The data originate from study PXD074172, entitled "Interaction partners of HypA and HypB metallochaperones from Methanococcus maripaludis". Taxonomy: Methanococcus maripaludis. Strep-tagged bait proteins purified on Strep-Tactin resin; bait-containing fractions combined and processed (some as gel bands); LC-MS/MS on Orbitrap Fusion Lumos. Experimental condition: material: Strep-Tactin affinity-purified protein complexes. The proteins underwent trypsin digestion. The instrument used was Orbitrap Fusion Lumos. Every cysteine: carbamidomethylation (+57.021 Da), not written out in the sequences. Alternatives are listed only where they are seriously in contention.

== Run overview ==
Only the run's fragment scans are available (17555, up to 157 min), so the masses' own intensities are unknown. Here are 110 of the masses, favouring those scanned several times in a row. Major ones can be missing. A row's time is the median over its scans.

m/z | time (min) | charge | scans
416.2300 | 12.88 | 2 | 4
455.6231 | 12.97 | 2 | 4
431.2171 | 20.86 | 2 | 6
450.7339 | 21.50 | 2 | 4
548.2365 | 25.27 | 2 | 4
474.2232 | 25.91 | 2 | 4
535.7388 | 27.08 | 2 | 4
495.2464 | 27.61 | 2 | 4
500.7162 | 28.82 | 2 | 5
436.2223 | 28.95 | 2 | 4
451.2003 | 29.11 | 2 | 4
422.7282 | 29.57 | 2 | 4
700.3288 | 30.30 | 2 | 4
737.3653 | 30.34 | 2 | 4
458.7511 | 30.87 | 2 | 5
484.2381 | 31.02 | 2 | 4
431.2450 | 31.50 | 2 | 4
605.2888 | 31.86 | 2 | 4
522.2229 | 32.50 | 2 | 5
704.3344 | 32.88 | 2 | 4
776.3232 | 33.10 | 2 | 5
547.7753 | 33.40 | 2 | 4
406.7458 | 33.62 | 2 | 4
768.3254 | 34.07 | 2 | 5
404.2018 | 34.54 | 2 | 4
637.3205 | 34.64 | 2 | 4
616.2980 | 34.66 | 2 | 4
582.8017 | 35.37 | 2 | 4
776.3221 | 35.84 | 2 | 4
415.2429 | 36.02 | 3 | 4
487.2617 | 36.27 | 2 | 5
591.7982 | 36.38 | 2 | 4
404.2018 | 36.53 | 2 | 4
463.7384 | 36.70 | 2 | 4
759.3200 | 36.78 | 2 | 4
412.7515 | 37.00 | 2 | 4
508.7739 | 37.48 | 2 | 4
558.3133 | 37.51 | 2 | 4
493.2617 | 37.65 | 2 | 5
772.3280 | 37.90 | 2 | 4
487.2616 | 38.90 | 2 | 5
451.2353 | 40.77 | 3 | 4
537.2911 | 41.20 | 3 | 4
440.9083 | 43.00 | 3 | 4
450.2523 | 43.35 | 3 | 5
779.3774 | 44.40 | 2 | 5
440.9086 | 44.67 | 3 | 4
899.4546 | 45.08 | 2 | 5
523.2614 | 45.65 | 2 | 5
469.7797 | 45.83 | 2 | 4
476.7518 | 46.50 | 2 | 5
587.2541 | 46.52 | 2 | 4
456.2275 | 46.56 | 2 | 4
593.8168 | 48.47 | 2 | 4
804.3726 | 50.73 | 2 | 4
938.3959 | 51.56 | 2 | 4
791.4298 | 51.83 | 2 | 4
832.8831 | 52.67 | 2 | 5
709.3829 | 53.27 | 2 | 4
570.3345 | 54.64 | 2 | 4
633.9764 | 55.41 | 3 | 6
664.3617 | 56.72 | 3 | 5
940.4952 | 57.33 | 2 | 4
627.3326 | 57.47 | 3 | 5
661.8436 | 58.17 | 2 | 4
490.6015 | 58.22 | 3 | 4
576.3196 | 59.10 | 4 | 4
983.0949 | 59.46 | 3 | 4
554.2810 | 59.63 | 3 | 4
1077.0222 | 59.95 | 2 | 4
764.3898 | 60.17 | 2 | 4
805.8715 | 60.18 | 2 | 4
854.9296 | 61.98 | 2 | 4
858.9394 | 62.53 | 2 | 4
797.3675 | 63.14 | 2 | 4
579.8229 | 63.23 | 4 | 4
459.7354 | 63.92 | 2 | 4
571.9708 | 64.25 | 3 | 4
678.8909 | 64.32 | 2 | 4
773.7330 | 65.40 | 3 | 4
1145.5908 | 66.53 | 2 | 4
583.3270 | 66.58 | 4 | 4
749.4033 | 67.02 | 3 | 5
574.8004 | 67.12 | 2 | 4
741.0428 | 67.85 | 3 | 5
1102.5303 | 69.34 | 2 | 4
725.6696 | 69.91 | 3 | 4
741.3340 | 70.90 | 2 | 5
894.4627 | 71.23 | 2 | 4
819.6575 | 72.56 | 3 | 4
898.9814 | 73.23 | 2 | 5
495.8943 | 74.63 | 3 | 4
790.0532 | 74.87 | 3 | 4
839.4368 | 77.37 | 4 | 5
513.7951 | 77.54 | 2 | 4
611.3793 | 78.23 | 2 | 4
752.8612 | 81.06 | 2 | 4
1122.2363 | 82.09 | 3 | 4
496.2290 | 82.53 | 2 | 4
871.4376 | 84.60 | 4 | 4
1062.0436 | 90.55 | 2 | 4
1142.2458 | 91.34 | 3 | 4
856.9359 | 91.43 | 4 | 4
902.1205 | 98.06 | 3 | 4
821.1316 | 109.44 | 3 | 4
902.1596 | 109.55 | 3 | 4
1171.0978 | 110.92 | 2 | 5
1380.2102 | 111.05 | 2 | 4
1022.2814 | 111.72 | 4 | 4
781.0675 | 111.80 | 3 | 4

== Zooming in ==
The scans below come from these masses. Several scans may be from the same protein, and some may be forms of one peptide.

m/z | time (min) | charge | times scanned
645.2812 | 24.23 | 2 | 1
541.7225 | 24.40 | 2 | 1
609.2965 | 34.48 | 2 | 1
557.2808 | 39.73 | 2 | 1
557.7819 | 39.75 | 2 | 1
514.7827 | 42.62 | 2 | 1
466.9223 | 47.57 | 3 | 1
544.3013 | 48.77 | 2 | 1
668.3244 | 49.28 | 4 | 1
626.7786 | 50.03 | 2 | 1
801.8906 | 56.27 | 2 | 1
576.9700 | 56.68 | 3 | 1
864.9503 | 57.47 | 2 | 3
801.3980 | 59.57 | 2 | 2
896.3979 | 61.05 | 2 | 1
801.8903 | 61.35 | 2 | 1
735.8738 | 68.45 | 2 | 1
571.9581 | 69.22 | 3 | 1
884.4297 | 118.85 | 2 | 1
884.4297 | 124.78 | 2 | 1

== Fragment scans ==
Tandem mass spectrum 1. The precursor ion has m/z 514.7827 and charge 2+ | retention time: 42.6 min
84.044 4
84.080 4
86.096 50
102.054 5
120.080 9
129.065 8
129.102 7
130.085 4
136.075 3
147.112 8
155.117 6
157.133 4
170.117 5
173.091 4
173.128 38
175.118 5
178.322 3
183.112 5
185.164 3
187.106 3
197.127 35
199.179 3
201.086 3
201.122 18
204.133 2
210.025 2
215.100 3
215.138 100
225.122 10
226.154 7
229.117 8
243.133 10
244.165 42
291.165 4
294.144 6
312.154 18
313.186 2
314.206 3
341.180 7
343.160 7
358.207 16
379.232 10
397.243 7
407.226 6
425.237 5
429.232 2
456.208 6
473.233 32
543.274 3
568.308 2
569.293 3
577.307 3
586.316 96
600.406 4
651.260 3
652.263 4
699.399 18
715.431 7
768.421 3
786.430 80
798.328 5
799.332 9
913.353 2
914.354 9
Peaks accounted for:
84.044  imm. E-H2O
84.080  imm. K-NH3
86.096  imm. L/I
102.054  a1
129.102  y1-H2O
130.085  y1-NH3
147.112  y1
173.128  int IS-CO
183.112  int IS-H2O
201.122  int IS
215.138  a2
225.122  b2-H2O
226.154  y2-H2O
229.117  int LD
243.133  b2
244.165  y2
312.154  b3-H2O
314.206  int ISI
341.180  y3-NH3
343.160  int LDN
358.207  y3
425.237  b4-H2O
429.232  int SILD
456.208  y4-NH3
473.233  y4
568.308  y5-H2O
569.293  y5-NH3
586.316  y5
699.399  y6
768.421  y7-H2O
786.430  y7
Top candidate: EISILDNPK (99%)

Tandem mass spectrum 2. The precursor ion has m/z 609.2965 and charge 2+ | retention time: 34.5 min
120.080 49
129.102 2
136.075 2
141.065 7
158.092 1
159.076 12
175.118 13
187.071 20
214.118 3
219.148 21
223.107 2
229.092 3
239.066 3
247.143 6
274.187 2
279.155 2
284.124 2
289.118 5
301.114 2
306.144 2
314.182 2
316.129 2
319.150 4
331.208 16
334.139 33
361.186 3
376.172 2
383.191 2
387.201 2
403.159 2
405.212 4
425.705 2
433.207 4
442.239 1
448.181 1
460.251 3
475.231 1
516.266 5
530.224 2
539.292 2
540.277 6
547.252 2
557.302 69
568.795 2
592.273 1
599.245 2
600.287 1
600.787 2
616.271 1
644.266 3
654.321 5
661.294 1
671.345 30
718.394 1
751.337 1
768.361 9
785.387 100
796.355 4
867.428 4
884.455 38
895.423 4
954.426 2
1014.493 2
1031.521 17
Peaks accounted for:
120.080  imm. F
158.092  y1-NH3
159.076  a2
175.118  y1
187.071  b2
214.118  int VN
219.148  int FV-CO
229.092  int NN
247.143  int FV
274.187  y2
279.155  y5++
284.124  int PEG
306.144  a3
314.182  y3-NH3
316.129  b3-H2O
331.208  y3
334.139  b3
361.186  int FVN
383.191  int PEGV
405.212  a4
433.207  b4
442.239  y4-H2O
460.251  y4
475.231  int FVNN
516.266  y9++
530.224  b5-NH3
539.292  y5-H2O
540.277  y5-NH3
547.252  b5
557.302  y5
600.287  precursor-H2O++
600.787  precursor-NH3++
644.266  b6-NH3
654.321  y6-NH3
661.294  b6
671.345  y6
768.361  y7-NH3
785.387  y7
867.428  y8-NH3
884.455  y8
1014.493  y9-NH3
1031.521  y9
Top candidate: GEFVNNPEGVR (99%)

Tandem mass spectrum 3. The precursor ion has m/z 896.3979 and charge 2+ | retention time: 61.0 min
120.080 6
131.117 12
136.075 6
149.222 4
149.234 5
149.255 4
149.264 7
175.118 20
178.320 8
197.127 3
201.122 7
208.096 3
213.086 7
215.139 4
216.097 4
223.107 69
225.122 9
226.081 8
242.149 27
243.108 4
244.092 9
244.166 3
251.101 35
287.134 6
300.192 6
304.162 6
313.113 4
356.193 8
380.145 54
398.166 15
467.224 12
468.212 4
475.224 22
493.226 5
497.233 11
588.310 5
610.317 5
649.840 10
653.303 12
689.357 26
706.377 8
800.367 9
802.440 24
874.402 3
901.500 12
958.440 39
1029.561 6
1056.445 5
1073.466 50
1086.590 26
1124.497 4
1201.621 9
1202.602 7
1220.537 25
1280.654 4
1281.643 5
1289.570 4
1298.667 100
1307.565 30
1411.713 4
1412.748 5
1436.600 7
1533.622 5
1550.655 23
Peaks accounted for:
120.080  imm. F
136.075  imm. Y
175.118  y1
225.122  b2-NH3
242.149  b2
287.134  y2-NH3
304.162  y2
356.193  b3
467.224  y3
468.212  b4-NH3
653.303  y4
800.367  y5
958.440  y7
1056.445  y8-NH3
1073.466  y8
1220.537  y9
1289.570  y10-H2O
1307.565  y10
1436.600  y11
1533.622  y12-NH3
1550.655  y12
Top candidate: LQNESFN[Deamidated]GTFWYER (99%)

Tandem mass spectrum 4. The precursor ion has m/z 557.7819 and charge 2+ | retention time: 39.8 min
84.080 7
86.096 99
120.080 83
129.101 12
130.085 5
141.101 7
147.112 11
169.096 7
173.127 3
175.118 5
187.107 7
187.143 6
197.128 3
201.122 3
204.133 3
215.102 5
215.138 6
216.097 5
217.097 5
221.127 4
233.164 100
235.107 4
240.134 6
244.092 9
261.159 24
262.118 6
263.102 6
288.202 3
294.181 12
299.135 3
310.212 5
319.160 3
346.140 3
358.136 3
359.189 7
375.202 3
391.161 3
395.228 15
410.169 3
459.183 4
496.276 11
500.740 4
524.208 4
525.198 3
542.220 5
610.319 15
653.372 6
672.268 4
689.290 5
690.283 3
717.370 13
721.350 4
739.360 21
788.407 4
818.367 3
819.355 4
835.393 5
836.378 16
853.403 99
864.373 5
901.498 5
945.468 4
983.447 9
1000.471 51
Peaks accounted for:
84.080  imm. K-NH3
86.096  imm. L/I
120.080  imm. F
129.101  y1-H2O
130.085  y1-NH3
147.112  y1
216.097  int NT
233.164  a2
244.092  int NE
261.159  b2
262.118  int FN
294.181  y2
358.136  int NEN
375.202  b3
391.161  int FNE
395.228  y3
459.183  int NENT
496.276  y4
500.740  y8++
610.319  y5
721.350  y6-H2O
739.360  y6
835.393  y7-H2O
836.378  y7-NH3
853.403  y7
983.447  y8-NH3
1000.471  y8
Top candidate: IFNENTTFK via the M+1 peak (99%)

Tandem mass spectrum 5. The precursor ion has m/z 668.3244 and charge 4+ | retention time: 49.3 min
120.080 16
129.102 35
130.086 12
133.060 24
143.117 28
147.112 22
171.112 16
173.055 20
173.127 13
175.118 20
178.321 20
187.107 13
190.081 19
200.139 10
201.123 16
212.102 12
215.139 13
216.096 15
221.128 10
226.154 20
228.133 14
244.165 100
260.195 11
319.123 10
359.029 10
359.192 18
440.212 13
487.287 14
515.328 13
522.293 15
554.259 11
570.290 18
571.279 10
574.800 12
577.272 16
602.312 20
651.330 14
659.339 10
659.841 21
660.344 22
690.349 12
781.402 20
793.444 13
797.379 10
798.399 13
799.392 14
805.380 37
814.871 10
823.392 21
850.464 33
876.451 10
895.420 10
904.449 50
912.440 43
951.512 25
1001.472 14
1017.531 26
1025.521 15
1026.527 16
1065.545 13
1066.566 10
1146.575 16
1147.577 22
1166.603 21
Peaks accounted for:
129.102  y1-H2O
130.086  y1-NH3
147.112  y1
226.154  y2-H2O
244.165  y2
359.192  b3
440.212  int PNLD
487.287  y5
554.259  int PNLDN
570.290  b5
571.279  b15+++
602.312  y6
798.399  b7
814.871  y15-NH3++
823.392  y15++
895.420  b8-NH3
904.449  b16-H2O++
912.440  b8
1025.521  b9
1026.527  b9 isotope
Top candidate: KTEPNLDNILNKN[Deamidated]ESNDQDSGVPK (25%); KTEPNLDNILN[Deamidated]KNESNDQDSGVPK (25%); KTEPNLDNILNKNESN[Deamidated]DQDSGVPK (20%); KTEPNLDNILNKNESNDQ[Deamidated]DSGVPK (15%)
The fragments leave the site open.

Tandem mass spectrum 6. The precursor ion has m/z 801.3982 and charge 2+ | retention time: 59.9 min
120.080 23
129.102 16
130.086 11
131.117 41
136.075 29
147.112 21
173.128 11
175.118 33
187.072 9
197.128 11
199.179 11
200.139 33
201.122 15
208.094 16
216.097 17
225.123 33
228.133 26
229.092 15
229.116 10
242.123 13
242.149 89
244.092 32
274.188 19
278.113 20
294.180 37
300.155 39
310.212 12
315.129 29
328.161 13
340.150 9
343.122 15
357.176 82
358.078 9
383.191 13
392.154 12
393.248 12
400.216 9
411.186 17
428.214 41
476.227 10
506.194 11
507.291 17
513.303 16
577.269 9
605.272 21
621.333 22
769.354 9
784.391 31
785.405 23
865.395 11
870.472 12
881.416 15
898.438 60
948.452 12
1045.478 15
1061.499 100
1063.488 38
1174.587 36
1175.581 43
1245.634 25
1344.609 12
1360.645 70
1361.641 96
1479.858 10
Peaks accounted for:
120.080  imm. F
129.102  y1-H2O
130.086  y1-NH3
136.075  imm. Y
147.112  y1
187.072  int DA
216.097  int QD-CO
225.123  b2-NH3
229.092  int NN
242.149  b2
244.092  int QD
278.113  int YN
294.180  y2
300.155  int DAL
315.129  int QDA
328.161  int NNV
340.150  b3-NH3
357.176  b3
392.154  int NYN
393.248  y3
400.216  a4
411.186  b4-NH3
428.214  b4
506.194  int NYNN
507.291  y4
621.333  y5
784.391  y6
881.416  y7-NH3
898.438  y7
1061.499  y8
1174.587  y9
1175.581  y9 isotope
1245.634  y10
1360.645  y11
1361.641  y11 isotope
Top candidate: LQDALYNYNNVFK (99%)

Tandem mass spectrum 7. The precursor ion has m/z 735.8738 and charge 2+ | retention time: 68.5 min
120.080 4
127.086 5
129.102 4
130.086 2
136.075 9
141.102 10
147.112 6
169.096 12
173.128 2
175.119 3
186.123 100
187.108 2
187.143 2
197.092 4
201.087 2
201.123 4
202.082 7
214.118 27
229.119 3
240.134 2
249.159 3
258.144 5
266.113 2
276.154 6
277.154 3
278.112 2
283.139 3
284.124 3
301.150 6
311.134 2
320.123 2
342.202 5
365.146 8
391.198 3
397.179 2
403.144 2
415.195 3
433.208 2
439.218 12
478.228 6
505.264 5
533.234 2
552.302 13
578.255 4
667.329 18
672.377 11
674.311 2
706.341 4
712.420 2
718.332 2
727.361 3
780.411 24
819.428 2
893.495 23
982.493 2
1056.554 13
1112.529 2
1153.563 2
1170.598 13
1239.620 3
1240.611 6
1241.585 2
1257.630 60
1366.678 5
Peaks accounted for:
129.102  y1-H2O
130.086  y1-NH3
136.075  imm. Y
147.112  y1
169.096  int VS-H2O
186.123  a2
187.108  int VS
197.092  b2-NH3
201.123  int LD-CO
202.082  int SN
214.118  b2
229.119  int LD
249.159  int YL-CO
258.144  y2-H2O
276.154  y2
277.154  int YL
278.112  int NY
283.139  b3-H2O
284.124  b3-NH3
301.150  b3
342.202  int LLD
365.146  int SNY
391.198  int NYL
397.179  b4-H2O
415.195  b4
439.218  y3
478.228  int SNYL
505.264  int YLLD
552.302  y4
578.255  b5
667.329  y5
674.311  b6-NH3
727.361  precursor-NH3++
780.411  y6
893.495  y7
1056.554  y8
1153.563  y9-NH3
1170.598  y9
1239.620  y10-H2O
1240.611  y10-NH3
1257.630  y10
Top candidate: NVSNYLLDLYEK (99%)

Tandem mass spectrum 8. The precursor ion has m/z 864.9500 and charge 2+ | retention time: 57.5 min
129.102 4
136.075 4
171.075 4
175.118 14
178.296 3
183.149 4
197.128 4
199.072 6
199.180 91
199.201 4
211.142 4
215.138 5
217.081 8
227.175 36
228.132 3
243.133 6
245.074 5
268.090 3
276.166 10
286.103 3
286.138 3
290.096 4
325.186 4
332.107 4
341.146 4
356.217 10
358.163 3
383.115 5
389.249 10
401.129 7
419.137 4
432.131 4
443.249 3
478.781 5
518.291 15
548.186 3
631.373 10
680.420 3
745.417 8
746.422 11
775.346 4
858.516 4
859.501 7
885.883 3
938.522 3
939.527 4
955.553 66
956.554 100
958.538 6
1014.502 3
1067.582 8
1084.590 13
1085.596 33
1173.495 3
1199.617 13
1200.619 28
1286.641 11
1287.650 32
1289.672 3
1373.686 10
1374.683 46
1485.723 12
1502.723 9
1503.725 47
Peaks accounted for:
175.118  y1
183.149  int PL-CO
197.128  int IT-H2O
199.072  int ES-H2O
199.180  a2
211.142  int PL
215.138  int IT
217.081  int ES
227.175  b2
228.132  int LN
243.133  int IE
245.074  int DE
276.166  y2
290.096  int SSD
325.186  int PLN
332.107  int SDE
356.217  b3
389.249  y3
419.137  int ESSD
443.249  b4
518.291  y4
631.373  y5
745.417  y6
938.522  y8-NH3
939.527  y8-NH3 isotope
955.553  y8
1084.590  y9
1199.617  y10
1286.641  y11
1373.686  y12
1502.723  y13
Top candidate: LIESSDEPLNLEITR (99%)

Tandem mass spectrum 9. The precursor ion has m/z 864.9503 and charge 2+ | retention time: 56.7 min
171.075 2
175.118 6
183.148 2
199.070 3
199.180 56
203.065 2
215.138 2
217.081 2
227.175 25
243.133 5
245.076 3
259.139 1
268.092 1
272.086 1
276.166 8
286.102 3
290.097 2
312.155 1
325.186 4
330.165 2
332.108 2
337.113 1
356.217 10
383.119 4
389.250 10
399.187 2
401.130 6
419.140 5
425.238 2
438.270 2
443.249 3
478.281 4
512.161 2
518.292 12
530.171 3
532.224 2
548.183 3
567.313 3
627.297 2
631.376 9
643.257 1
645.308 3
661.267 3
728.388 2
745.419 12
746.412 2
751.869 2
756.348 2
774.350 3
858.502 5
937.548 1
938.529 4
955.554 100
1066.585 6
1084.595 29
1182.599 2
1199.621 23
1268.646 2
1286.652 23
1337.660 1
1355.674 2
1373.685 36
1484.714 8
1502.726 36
The same precursor as scan 8. Shared peaks include that scan's y5, y6, y8, y9, y10, y11, y12 and y13.
Peaks accounted for:
175.118  y1
199.070  int ES-H2O
199.180  a2
203.065  int SD
215.138  int IT
217.081  int ES
227.175  b2
243.133  int IE
245.076  int DE
259.139  y2-NH3
272.086  int SSD-H2O
276.166  y2
290.097  int SSD
312.155  int IES-H2O
325.186  int PLN
330.165  int IES
332.108  int SDE
356.217  b3
389.250  y3
419.140  int ESSD
425.238  b4-H2O
438.270  int PLNL
443.249  b4
478.281  y8++
518.292  y4
567.313  int PLNLE
627.297  b6-H2O
631.376  y5
645.308  b6
728.388  y6-NH3
745.419  y6
751.869  y13++
774.350  b7
858.502  y7
937.548  y8-H2O
938.529  y8-NH3
955.554  y8
1066.585  y9-H2O
1084.595  y9
1182.599  y10-NH3
1199.621  y10
1268.646  y11-H2O
1286.652  y11
1355.674  y12-H2O
1373.685  y12
1484.714  y13-H2O
1502.726  y13
Top candidate: LIESSDEPLNLEITR (99%)

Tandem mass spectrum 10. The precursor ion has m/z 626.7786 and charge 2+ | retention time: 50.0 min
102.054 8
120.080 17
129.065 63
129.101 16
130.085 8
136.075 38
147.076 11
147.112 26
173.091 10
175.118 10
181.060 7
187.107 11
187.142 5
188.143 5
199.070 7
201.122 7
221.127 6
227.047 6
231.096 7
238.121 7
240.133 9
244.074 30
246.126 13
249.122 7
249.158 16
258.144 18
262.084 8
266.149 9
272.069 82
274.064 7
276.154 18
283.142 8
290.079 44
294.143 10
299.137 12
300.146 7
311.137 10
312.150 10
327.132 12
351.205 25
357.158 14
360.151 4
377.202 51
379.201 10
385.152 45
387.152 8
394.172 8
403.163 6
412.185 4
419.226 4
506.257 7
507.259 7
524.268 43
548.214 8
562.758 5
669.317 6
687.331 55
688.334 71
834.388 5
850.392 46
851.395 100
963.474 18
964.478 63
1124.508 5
Peaks accounted for:
102.054  a1
120.080  imm. F
129.101  y1-H2O
130.085  y1-NH3
136.075  imm. Y
147.112  y1
221.127  int FT-CO
231.096  int TE
249.122  int FT
258.144  y2-H2O
262.084  a2
272.069  b2-H2O
276.154  y2
283.142  int YF-CO
290.079  b2
299.137  int YY-CO
311.137  int YF
327.132  int YY
377.202  y3
385.152  b3-H2O
394.172  int YFT-H2O
403.163  b3
412.185  int YFT
506.257  y4-H2O
524.268  y4
548.214  b4-H2O
669.317  y5-H2O
687.331  y5
850.392  y6
963.474  y7
Top candidate: ECLYYFTEK (99%)

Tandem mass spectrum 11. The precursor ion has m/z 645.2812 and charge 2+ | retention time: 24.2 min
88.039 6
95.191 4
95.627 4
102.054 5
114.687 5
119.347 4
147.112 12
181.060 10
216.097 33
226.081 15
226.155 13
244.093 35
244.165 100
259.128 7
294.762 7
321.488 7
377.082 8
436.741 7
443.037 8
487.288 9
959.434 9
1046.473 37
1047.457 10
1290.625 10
Peaks accounted for:
88.039  imm. D
102.054  imm. E
147.112  y1
216.097  a2
226.081  b2-H2O
226.155  y2-H2O
244.093  b2
244.165  y2
487.288  y5
959.434  y9
1046.473  y10
Top candidate: NESNDQDSGVPK (90%)

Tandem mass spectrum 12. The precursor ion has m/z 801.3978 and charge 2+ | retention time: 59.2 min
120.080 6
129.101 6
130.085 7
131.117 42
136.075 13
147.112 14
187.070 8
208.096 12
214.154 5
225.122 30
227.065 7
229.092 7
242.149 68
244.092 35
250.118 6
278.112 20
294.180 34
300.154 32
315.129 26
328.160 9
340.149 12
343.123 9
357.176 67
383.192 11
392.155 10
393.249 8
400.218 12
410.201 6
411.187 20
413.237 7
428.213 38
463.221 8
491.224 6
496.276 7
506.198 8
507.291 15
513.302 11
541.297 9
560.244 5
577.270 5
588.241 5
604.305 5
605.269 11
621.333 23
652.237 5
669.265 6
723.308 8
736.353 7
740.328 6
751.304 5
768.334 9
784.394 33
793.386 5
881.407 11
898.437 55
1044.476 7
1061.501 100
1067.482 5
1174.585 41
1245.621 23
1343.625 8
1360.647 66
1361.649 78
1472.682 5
The same precursor as scan 6. Shared peaks include scan 6's y4, y5, y6, y7, y8, y9, y10 and y11.
Peaks accounted for:
120.080  imm. F
129.101  y1-H2O
130.085  y1-NH3
136.075  imm. Y
147.112  y1
187.070  int DA
214.154  a2
225.122  b2-NH3
229.092  int NN
242.149  b2
244.092  int QD
250.118  int YN-CO
278.112  int YN
294.180  y2
300.154  int DAL
315.129  int QDA
328.160  int NNV
340.149  b3-NH3
357.176  b3
392.155  int NYN
393.249  y3
400.218  a4
410.201  b4-H2O
411.187  b4-NH3
428.213  b4
463.221  int DALY
491.224  int YNNV
506.198  int NYNN
507.291  y4
513.302  a5
541.297  b5
604.305  y5-NH3
621.333  y5
784.394  y6
881.407  y7-NH3
898.437  y7
1044.476  y8-NH3
1061.501  y8
1174.585  y9
1245.621  y10
1343.625  y11-NH3
1360.647  y11
1361.649  y11 isotope
Top candidate: LQDALYNYNNVFK (99%)

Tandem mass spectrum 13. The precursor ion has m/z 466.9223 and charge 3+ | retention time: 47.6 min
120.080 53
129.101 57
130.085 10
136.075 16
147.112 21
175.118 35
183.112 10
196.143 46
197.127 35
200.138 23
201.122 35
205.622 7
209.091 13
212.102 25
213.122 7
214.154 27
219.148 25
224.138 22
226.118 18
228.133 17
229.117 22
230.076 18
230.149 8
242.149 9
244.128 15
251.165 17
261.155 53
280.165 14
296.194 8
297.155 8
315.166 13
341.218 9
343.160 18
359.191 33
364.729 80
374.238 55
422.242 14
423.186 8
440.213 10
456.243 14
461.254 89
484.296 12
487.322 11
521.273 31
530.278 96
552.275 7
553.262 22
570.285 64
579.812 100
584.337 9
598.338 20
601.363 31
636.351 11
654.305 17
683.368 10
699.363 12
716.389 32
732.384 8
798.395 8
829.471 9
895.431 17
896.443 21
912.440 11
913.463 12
Peaks accounted for:
129.101  y1-H2O
130.085  y1-NH3
147.112  y1
213.122  b2-NH3
230.149  b2
244.128  y2-NH3
261.155  y2
341.218  int NIL
343.160  int NLD
359.191  b3
374.238  y3
440.213  int PNLD
456.243  b4
487.322  y4
552.275  b5-H2O
553.262  b5-NH3
570.285  b5
584.337  y5-NH3
601.363  y5
683.368  b6
699.363  y6-NH3
716.389  y6
798.395  b7
829.471  y7
912.440  b8
Top candidate: KTEPNLDNILNK (99%)

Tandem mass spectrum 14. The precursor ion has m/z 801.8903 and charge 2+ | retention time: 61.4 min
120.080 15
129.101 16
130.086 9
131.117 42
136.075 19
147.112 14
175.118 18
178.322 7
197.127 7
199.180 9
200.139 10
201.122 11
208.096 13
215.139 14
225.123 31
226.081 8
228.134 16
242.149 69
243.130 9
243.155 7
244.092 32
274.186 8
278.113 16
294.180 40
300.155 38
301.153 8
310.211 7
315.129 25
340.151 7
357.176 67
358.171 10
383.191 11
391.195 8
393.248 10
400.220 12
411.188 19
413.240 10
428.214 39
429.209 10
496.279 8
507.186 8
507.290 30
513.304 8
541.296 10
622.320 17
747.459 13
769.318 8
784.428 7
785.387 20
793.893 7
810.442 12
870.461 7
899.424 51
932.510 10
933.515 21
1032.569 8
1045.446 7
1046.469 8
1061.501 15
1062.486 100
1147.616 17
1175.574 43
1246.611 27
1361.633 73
Compared with scan 6, the neutral mass is about 0.98 Da heavier. Recurring here: scan 6's b2, b3, b4, y1, y2, y3 and y4. Shifted by that mass: that scan's y5 to 622.320, y6 to 785.387, y7 to 899.424, y8 to 1062.486, y9 to 1175.574.
Peaks accounted for:
120.080  imm. F
129.101  y1-H2O
130.086  y1-NH3
136.075  imm. Y
147.112  y1
225.123  b2-NH3
242.149  b2
244.092  int QD
278.113  int YN
294.180  y2
300.155  int DAL
315.129  int QDA
340.151  b3-NH3
357.176  b3
391.195  int LYN
393.248  y3
400.220  a4
411.188  b4-NH3
428.214  b4
507.290  y4
513.304  a5
541.296  b5
622.320  y5
785.387  y6
899.424  y7
1062.486  y8
1175.574  y9
1246.611  y10
1361.633  y11
Top candidate: LQDALYNYN[Deamidated]NVFK (95%)

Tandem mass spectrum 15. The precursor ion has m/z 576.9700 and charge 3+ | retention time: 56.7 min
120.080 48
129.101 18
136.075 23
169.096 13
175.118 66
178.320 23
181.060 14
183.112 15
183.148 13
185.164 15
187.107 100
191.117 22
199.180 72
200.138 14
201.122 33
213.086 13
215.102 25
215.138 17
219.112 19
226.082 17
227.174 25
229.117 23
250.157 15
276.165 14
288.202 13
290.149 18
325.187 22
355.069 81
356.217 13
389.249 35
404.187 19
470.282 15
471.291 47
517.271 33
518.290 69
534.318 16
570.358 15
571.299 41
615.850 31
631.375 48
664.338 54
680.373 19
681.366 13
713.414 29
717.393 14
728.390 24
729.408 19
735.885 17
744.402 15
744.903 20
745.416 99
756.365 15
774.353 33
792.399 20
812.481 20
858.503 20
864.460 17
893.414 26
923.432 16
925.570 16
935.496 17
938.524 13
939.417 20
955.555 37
The same neutral mass as scan 9, in a different charge state and at about the same time. Recurring here: scan 9's y1, y2, y3, y4, y5, y6, y7 and y8.
Peaks accounted for:
175.118  y1
199.180  a2
227.174  b2
276.165  y2
325.187  int PLN
356.217  b3
389.249  y3
518.290  y4
571.299  precursor-NH3+++
631.375  y5
728.390  y6-NH3
745.416  y6
774.353  b7
858.503  y7
938.524  y8-NH3
955.555  y8
Top candidate: LIESSDEPLNLEITR (99%)

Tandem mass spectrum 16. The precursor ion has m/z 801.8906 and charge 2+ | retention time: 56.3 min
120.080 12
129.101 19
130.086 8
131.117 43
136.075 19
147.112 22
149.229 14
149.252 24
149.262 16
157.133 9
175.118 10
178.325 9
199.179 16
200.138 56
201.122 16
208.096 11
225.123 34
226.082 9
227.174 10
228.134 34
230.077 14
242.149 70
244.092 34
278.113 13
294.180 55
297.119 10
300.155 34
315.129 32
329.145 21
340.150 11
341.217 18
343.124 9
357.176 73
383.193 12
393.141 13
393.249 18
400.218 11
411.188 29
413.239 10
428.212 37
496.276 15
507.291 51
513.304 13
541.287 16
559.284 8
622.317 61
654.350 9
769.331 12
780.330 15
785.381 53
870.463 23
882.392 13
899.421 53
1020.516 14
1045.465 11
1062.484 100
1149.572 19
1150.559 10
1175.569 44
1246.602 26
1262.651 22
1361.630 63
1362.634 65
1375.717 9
The same precursor as scan 14, but 5 min earlier. Shared peaks include scan 14's y4, y5, y6, y7, y8, y9, y10 and y11.
Peaks accounted for:
120.080  imm. F
129.101  y1-H2O
130.086  y1-NH3
136.075  imm. Y
147.112  y1
225.123  b2-NH3
230.077  int N[Deamidated]N
242.149  b2
244.092  int QD
278.113  int YN
294.180  y2
300.155  int DAL
315.129  int QDA
329.145  int N[Deamidated]NV
340.150  b3-NH3
357.176  b3
393.141  int NYN[Deamidated]
393.249  y3
400.218  a4
411.188  b4-NH3
428.212  b4
507.291  y4
622.317  y5
785.381  y6
882.392  y7-NH3
899.421  y7
1045.465  y8-NH3
1062.484  y8
1175.569  y9
1246.602  y10
1361.630  y11
1362.634  y11 isotope
Top candidate: LQDALYNYN[Deamidated]NVFK (95%)

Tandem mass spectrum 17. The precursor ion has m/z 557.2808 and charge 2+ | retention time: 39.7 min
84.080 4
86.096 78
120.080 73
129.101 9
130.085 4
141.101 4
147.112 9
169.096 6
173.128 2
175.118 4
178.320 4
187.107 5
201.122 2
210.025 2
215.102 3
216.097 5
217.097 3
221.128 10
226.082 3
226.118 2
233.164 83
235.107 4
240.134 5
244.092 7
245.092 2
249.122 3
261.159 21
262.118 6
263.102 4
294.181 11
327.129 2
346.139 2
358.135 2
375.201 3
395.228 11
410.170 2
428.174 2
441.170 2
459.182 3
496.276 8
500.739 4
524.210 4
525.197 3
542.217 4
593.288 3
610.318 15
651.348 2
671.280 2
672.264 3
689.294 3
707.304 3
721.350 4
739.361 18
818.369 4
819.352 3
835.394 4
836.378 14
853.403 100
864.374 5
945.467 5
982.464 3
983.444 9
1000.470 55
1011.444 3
Peaks accounted for:
84.080  imm. K-NH3
86.096  imm. L/I
120.080  imm. F
129.101  y1-H2O
130.085  y1-NH3
147.112  y1
216.097  int NT
221.128  int TF-CO
226.082  int NE-H2O
233.164  a2
244.092  int NE
249.122  int TF
261.159  b2
262.118  int FN
294.181  y2
358.135  int NEN
375.201  b3
395.228  y3
459.182  int NENT
496.276  y4
500.739  y8++
593.288  y5-NH3
610.318  y5
721.350  y6-H2O
739.361  y6
835.394  y7-H2O
836.378  y7-NH3
853.403  y7
982.464  y8-H2O
983.444  y8-NH3
1000.470  y8
Top candidate: IFNENTTFK (99%)

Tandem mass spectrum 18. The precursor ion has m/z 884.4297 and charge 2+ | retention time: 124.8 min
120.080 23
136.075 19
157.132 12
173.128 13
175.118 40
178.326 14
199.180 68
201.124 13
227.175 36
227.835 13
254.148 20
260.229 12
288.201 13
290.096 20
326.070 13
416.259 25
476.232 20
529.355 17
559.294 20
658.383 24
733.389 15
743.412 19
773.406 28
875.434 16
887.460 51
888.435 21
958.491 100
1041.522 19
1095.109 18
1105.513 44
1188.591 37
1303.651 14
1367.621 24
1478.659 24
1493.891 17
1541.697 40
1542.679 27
Peaks accounted for:
120.080  imm. F
173.128  int LS-CO
175.118  y1
199.180  a2
201.124  int LS
227.175  b2
288.201  y2
290.096  int SSD
416.259  y3
658.383  y5
773.406  y6
875.434  precursor-H2O++
887.460  y7
958.491  y8
1041.522  y9-CH4SO
1105.513  y9
1188.591  y10-CH4SO
1367.621  y11
1541.697  y13
Top candidate: ILSSDFM[Oxidation]ANDEIQIR (99%)

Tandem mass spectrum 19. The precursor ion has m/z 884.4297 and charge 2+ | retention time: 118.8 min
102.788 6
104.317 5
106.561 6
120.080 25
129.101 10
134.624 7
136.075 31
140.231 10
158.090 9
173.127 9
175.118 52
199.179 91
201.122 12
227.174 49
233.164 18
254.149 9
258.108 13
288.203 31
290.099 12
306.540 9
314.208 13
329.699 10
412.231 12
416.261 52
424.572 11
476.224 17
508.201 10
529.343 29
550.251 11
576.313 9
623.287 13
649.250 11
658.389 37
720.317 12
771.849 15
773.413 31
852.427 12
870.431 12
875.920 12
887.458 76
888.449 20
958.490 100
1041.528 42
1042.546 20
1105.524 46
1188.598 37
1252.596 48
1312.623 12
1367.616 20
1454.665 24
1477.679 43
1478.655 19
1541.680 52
Same precursor as scan 18, but 6 min earlier. Shared peaks include that scan's y3, y5, y6, y7, y8, y9, y11 and y13.
Peaks accounted for:
120.080  imm. F
158.090  y1-NH3
173.127  int LS-CO
175.118  y1
199.179  a2
201.122  int LS
227.174  b2
288.203  y2
290.099  int SSD
314.208  b3
416.261  y3
529.343  y4
658.389  y5
773.413  y6
852.427  precursor-CH4SO++
870.431  y7-NH3
875.920  precursor-NH3++
887.458  y7
958.490  y8
1041.528  y9-CH4SO
1105.524  y9
1188.598  y10-CH4SO
1252.596  y10
1367.616  y11
1454.665  y12
1477.679  y13-CH4SO
1541.680  y13
Top candidate: ILSSDFM[Oxidation]ANDEIQIR (99%)

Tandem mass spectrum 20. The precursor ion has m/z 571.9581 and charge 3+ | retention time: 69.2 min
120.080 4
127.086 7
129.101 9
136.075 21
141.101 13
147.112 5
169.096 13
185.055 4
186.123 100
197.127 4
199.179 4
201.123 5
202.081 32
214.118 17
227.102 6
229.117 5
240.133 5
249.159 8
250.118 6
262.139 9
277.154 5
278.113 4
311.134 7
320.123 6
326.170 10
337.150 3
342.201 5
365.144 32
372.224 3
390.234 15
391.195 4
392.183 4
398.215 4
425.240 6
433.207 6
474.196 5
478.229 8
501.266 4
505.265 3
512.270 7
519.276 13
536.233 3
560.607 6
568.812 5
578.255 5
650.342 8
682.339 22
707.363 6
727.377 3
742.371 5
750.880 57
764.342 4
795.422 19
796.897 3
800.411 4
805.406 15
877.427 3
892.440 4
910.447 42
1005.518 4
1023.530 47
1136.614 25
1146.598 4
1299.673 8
Relative to scan 7, the neutral mass is about 243.12 Da heavier. Shared peaks include scan 7's b2, b5 and y1. Shifted by that mass: scan 7's y2 to 519.276 (y4 here), y3 to 682.339 (y5 here), y4 to 795.422 (y6 here), y5 to 910.447 (y7 here), y6 to 1023.530 (y8 here).
Peaks accounted for:
129.101  y1-H2O
136.075  imm. Y
147.112  y1
186.123  a2
201.123  int LD-CO
202.081  int SN
214.118  b2
229.117  int LD
249.159  int YL-CO
250.118  int NY-CO
262.139  y2
277.154  int YL
278.113  int NY
342.201  int LLD
365.144  int SNY
372.224  y3-H2O
390.234  y3
391.195  int NYL
392.183  int DLY
398.215  y6++
478.229  int SNYL
501.266  y4-H2O
505.265  int YLLD
512.270  y8++
519.276  y4
536.233  int YEKD
568.812  y9++
578.255  b5
650.342  y10++
682.339  y5
707.363  y11++
742.371  y12-NH3++
750.880  y12++
795.422  y6
800.411  y13++
892.440  y7-H2O
910.447  y7
1005.518  y8-H2O
1023.530  y8
1136.614  y9
1299.673  y10
Top candidate: NVSNYLLDLYEKDK (99%)

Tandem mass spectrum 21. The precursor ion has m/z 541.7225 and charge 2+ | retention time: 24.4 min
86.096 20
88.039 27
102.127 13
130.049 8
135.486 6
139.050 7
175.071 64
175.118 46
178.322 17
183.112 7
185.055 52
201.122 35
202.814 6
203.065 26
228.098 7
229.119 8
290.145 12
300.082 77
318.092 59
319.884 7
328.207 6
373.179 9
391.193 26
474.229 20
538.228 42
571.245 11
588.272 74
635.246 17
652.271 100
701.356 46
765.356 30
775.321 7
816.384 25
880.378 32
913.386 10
Peaks accounted for:
86.096  imm. L/I
88.039  a1
175.071  a2
175.118  y1
185.055  b2-H2O
201.122  int DL-CO
203.065  b2
229.119  int DL
290.145  y2
300.082  b3-H2O
318.092  b3
373.179  y3-H2O
391.193  y3
474.229  y4-CH4SO
538.228  y4
588.272  y5-CH4SO
635.246  y5-NH3
652.271  y5
701.356  y6-CH4SO
765.356  y6
816.384  y7-CH4SO
880.378  y7
Top candidate: DSDLNM[Oxidation]TDR (99%)

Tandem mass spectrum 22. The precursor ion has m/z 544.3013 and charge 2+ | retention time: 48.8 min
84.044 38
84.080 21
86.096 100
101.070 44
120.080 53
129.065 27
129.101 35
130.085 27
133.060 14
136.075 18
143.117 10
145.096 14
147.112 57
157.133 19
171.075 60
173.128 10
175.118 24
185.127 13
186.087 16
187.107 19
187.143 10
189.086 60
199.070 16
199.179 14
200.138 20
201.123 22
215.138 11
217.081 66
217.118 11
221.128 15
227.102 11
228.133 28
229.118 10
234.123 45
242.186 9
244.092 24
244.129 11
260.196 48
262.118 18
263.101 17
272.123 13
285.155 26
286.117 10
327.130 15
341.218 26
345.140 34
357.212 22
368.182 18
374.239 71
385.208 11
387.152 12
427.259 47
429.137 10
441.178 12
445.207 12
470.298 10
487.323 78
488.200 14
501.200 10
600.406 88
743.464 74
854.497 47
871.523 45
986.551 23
Peaks accounted for:
84.044  imm. Q-NH3
84.080  imm. K-NH3
86.096  imm. L/I
101.070  imm. Q
129.101  y1-H2O
130.085  y1-NH3
147.112  y1
189.086  a2
199.070  b2-H2O
200.138  int LN-CO
217.081  b2
228.133  int LN
242.186  y2-H2O
244.092  int DQ
244.129  int QE[Methyl]-CO
260.196  y2
272.123  int QE[Methyl]
327.130  b3-H2O
341.218  int LLN
345.140  b3
357.212  y3-NH3
374.239  y3
385.208  int QE[Methyl]L
387.152  int DQE[Methyl]
427.259  y7-H2O++
470.298  y4-NH3
487.323  y4
488.200  b4
600.406  y5
743.464  y6
854.497  y7-NH3
871.523  y7
986.551  y8
Top candidate: TDQE[Methyl]LLNLK (90%)

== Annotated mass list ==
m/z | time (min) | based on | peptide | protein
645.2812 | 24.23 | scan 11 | NESNDQDSGVPK | Abortive phage infection protein C-terminal domain-containing protein (Q6LZZ2)
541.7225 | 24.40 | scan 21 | DSDLNM[Oxidation]TDR | Abortive phage infection protein C-terminal domain-containing protein (Q6LZZ2)
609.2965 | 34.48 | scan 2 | GEFVNNPEGVR | Abortive phage infection protein C-terminal domain-containing protein (Q6LZZ2)
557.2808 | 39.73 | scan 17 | IFNENTTFK | Abortive phage infection protein C-terminal domain-containing protein (Q6LZZ2)
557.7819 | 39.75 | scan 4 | IFNENTTFK via the M+1 peak | Abortive phage infection protein C-terminal domain-containing protein (Q6LZZ2)
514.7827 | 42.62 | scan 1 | EISILDNPK | Abortive phage infection protein C-terminal domain-containing protein (Q6LZZ2)
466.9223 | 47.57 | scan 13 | KTEPNLDNILNK | Abortive phage infection protein C-terminal domain-containing protein (Q6LZZ2)
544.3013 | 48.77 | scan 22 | TDQE[Methyl]LLNLK | Abortive phage infection protein C-terminal domain-containing protein (Q6LZZ2)
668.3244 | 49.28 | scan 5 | KTEPNLDNILNKN[Deamidated]ESNDQDSGVPK (site uncertain) | Abortive phage infection protein C-terminal domain-containing protein (Q6LZZ2)
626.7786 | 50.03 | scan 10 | ECLYYFTEK | Abortive phage infection protein C-terminal domain-containing protein (Q6LZZ2)
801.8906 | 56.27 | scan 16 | LQDALYNYN[Deamidated]NVFK | Abortive phage infection protein C-terminal domain-containing protein (Q6LZZ2)
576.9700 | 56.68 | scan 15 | LIESSDEPLNLEITR | Abortive phage infection protein C-terminal domain-containing protein (Q6LZZ2)
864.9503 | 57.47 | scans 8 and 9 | LIESSDEPLNLEITR | Abortive phage infection protein C-terminal domain-containing protein (Q6LZZ2)
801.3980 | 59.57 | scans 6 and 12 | LQDALYNYNNVFK | Abortive phage infection protein C-terminal domain-containing protein (Q6LZZ2)
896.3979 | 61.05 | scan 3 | LQNESFN[Deamidated]GTFWYER | Abortive phage infection protein C-terminal domain-containing protein (Q6LZZ2)
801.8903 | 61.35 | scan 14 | LQDALYNYN[Deamidated]NVFK | Abortive phage infection protein C-terminal domain-containing protein (Q6LZZ2)
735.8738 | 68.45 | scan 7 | NVSNYLLDLYEK | Abortive phage infection protein C-terminal domain-containing protein (Q6LZZ2)
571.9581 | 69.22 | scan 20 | NVSNYLLDLYEKDK | Abortive phage infection protein C-terminal domain-containing protein (Q6LZZ2)
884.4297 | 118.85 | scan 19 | ILSSDFM[Oxidation]ANDEIQIR | Abortive phage infection protein C-terminal domain-containing protein (Q6LZZ2)
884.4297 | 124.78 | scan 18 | ILSSDFM[Oxidation]ANDEIQIR | Abortive phage infection protein C-terminal domain-containing protein (Q6LZZ2)

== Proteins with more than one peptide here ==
- Scans 1, 2, 3, 4, 5, 6, 7, 8, 9, 10, 11, 12, 13, 14, 15, 16, 17, 18, 19, 20, 21 and 22: 15 peptides of Abortive phage infection protein C-terminal domain-containing protein (MMP0481, Q6LZZ2). These scans cover residues 350-364, 372-400, 403-413, 432-444, 457-465, 493-510, 544-557, 595-603 and 615-647 of its 650 residues.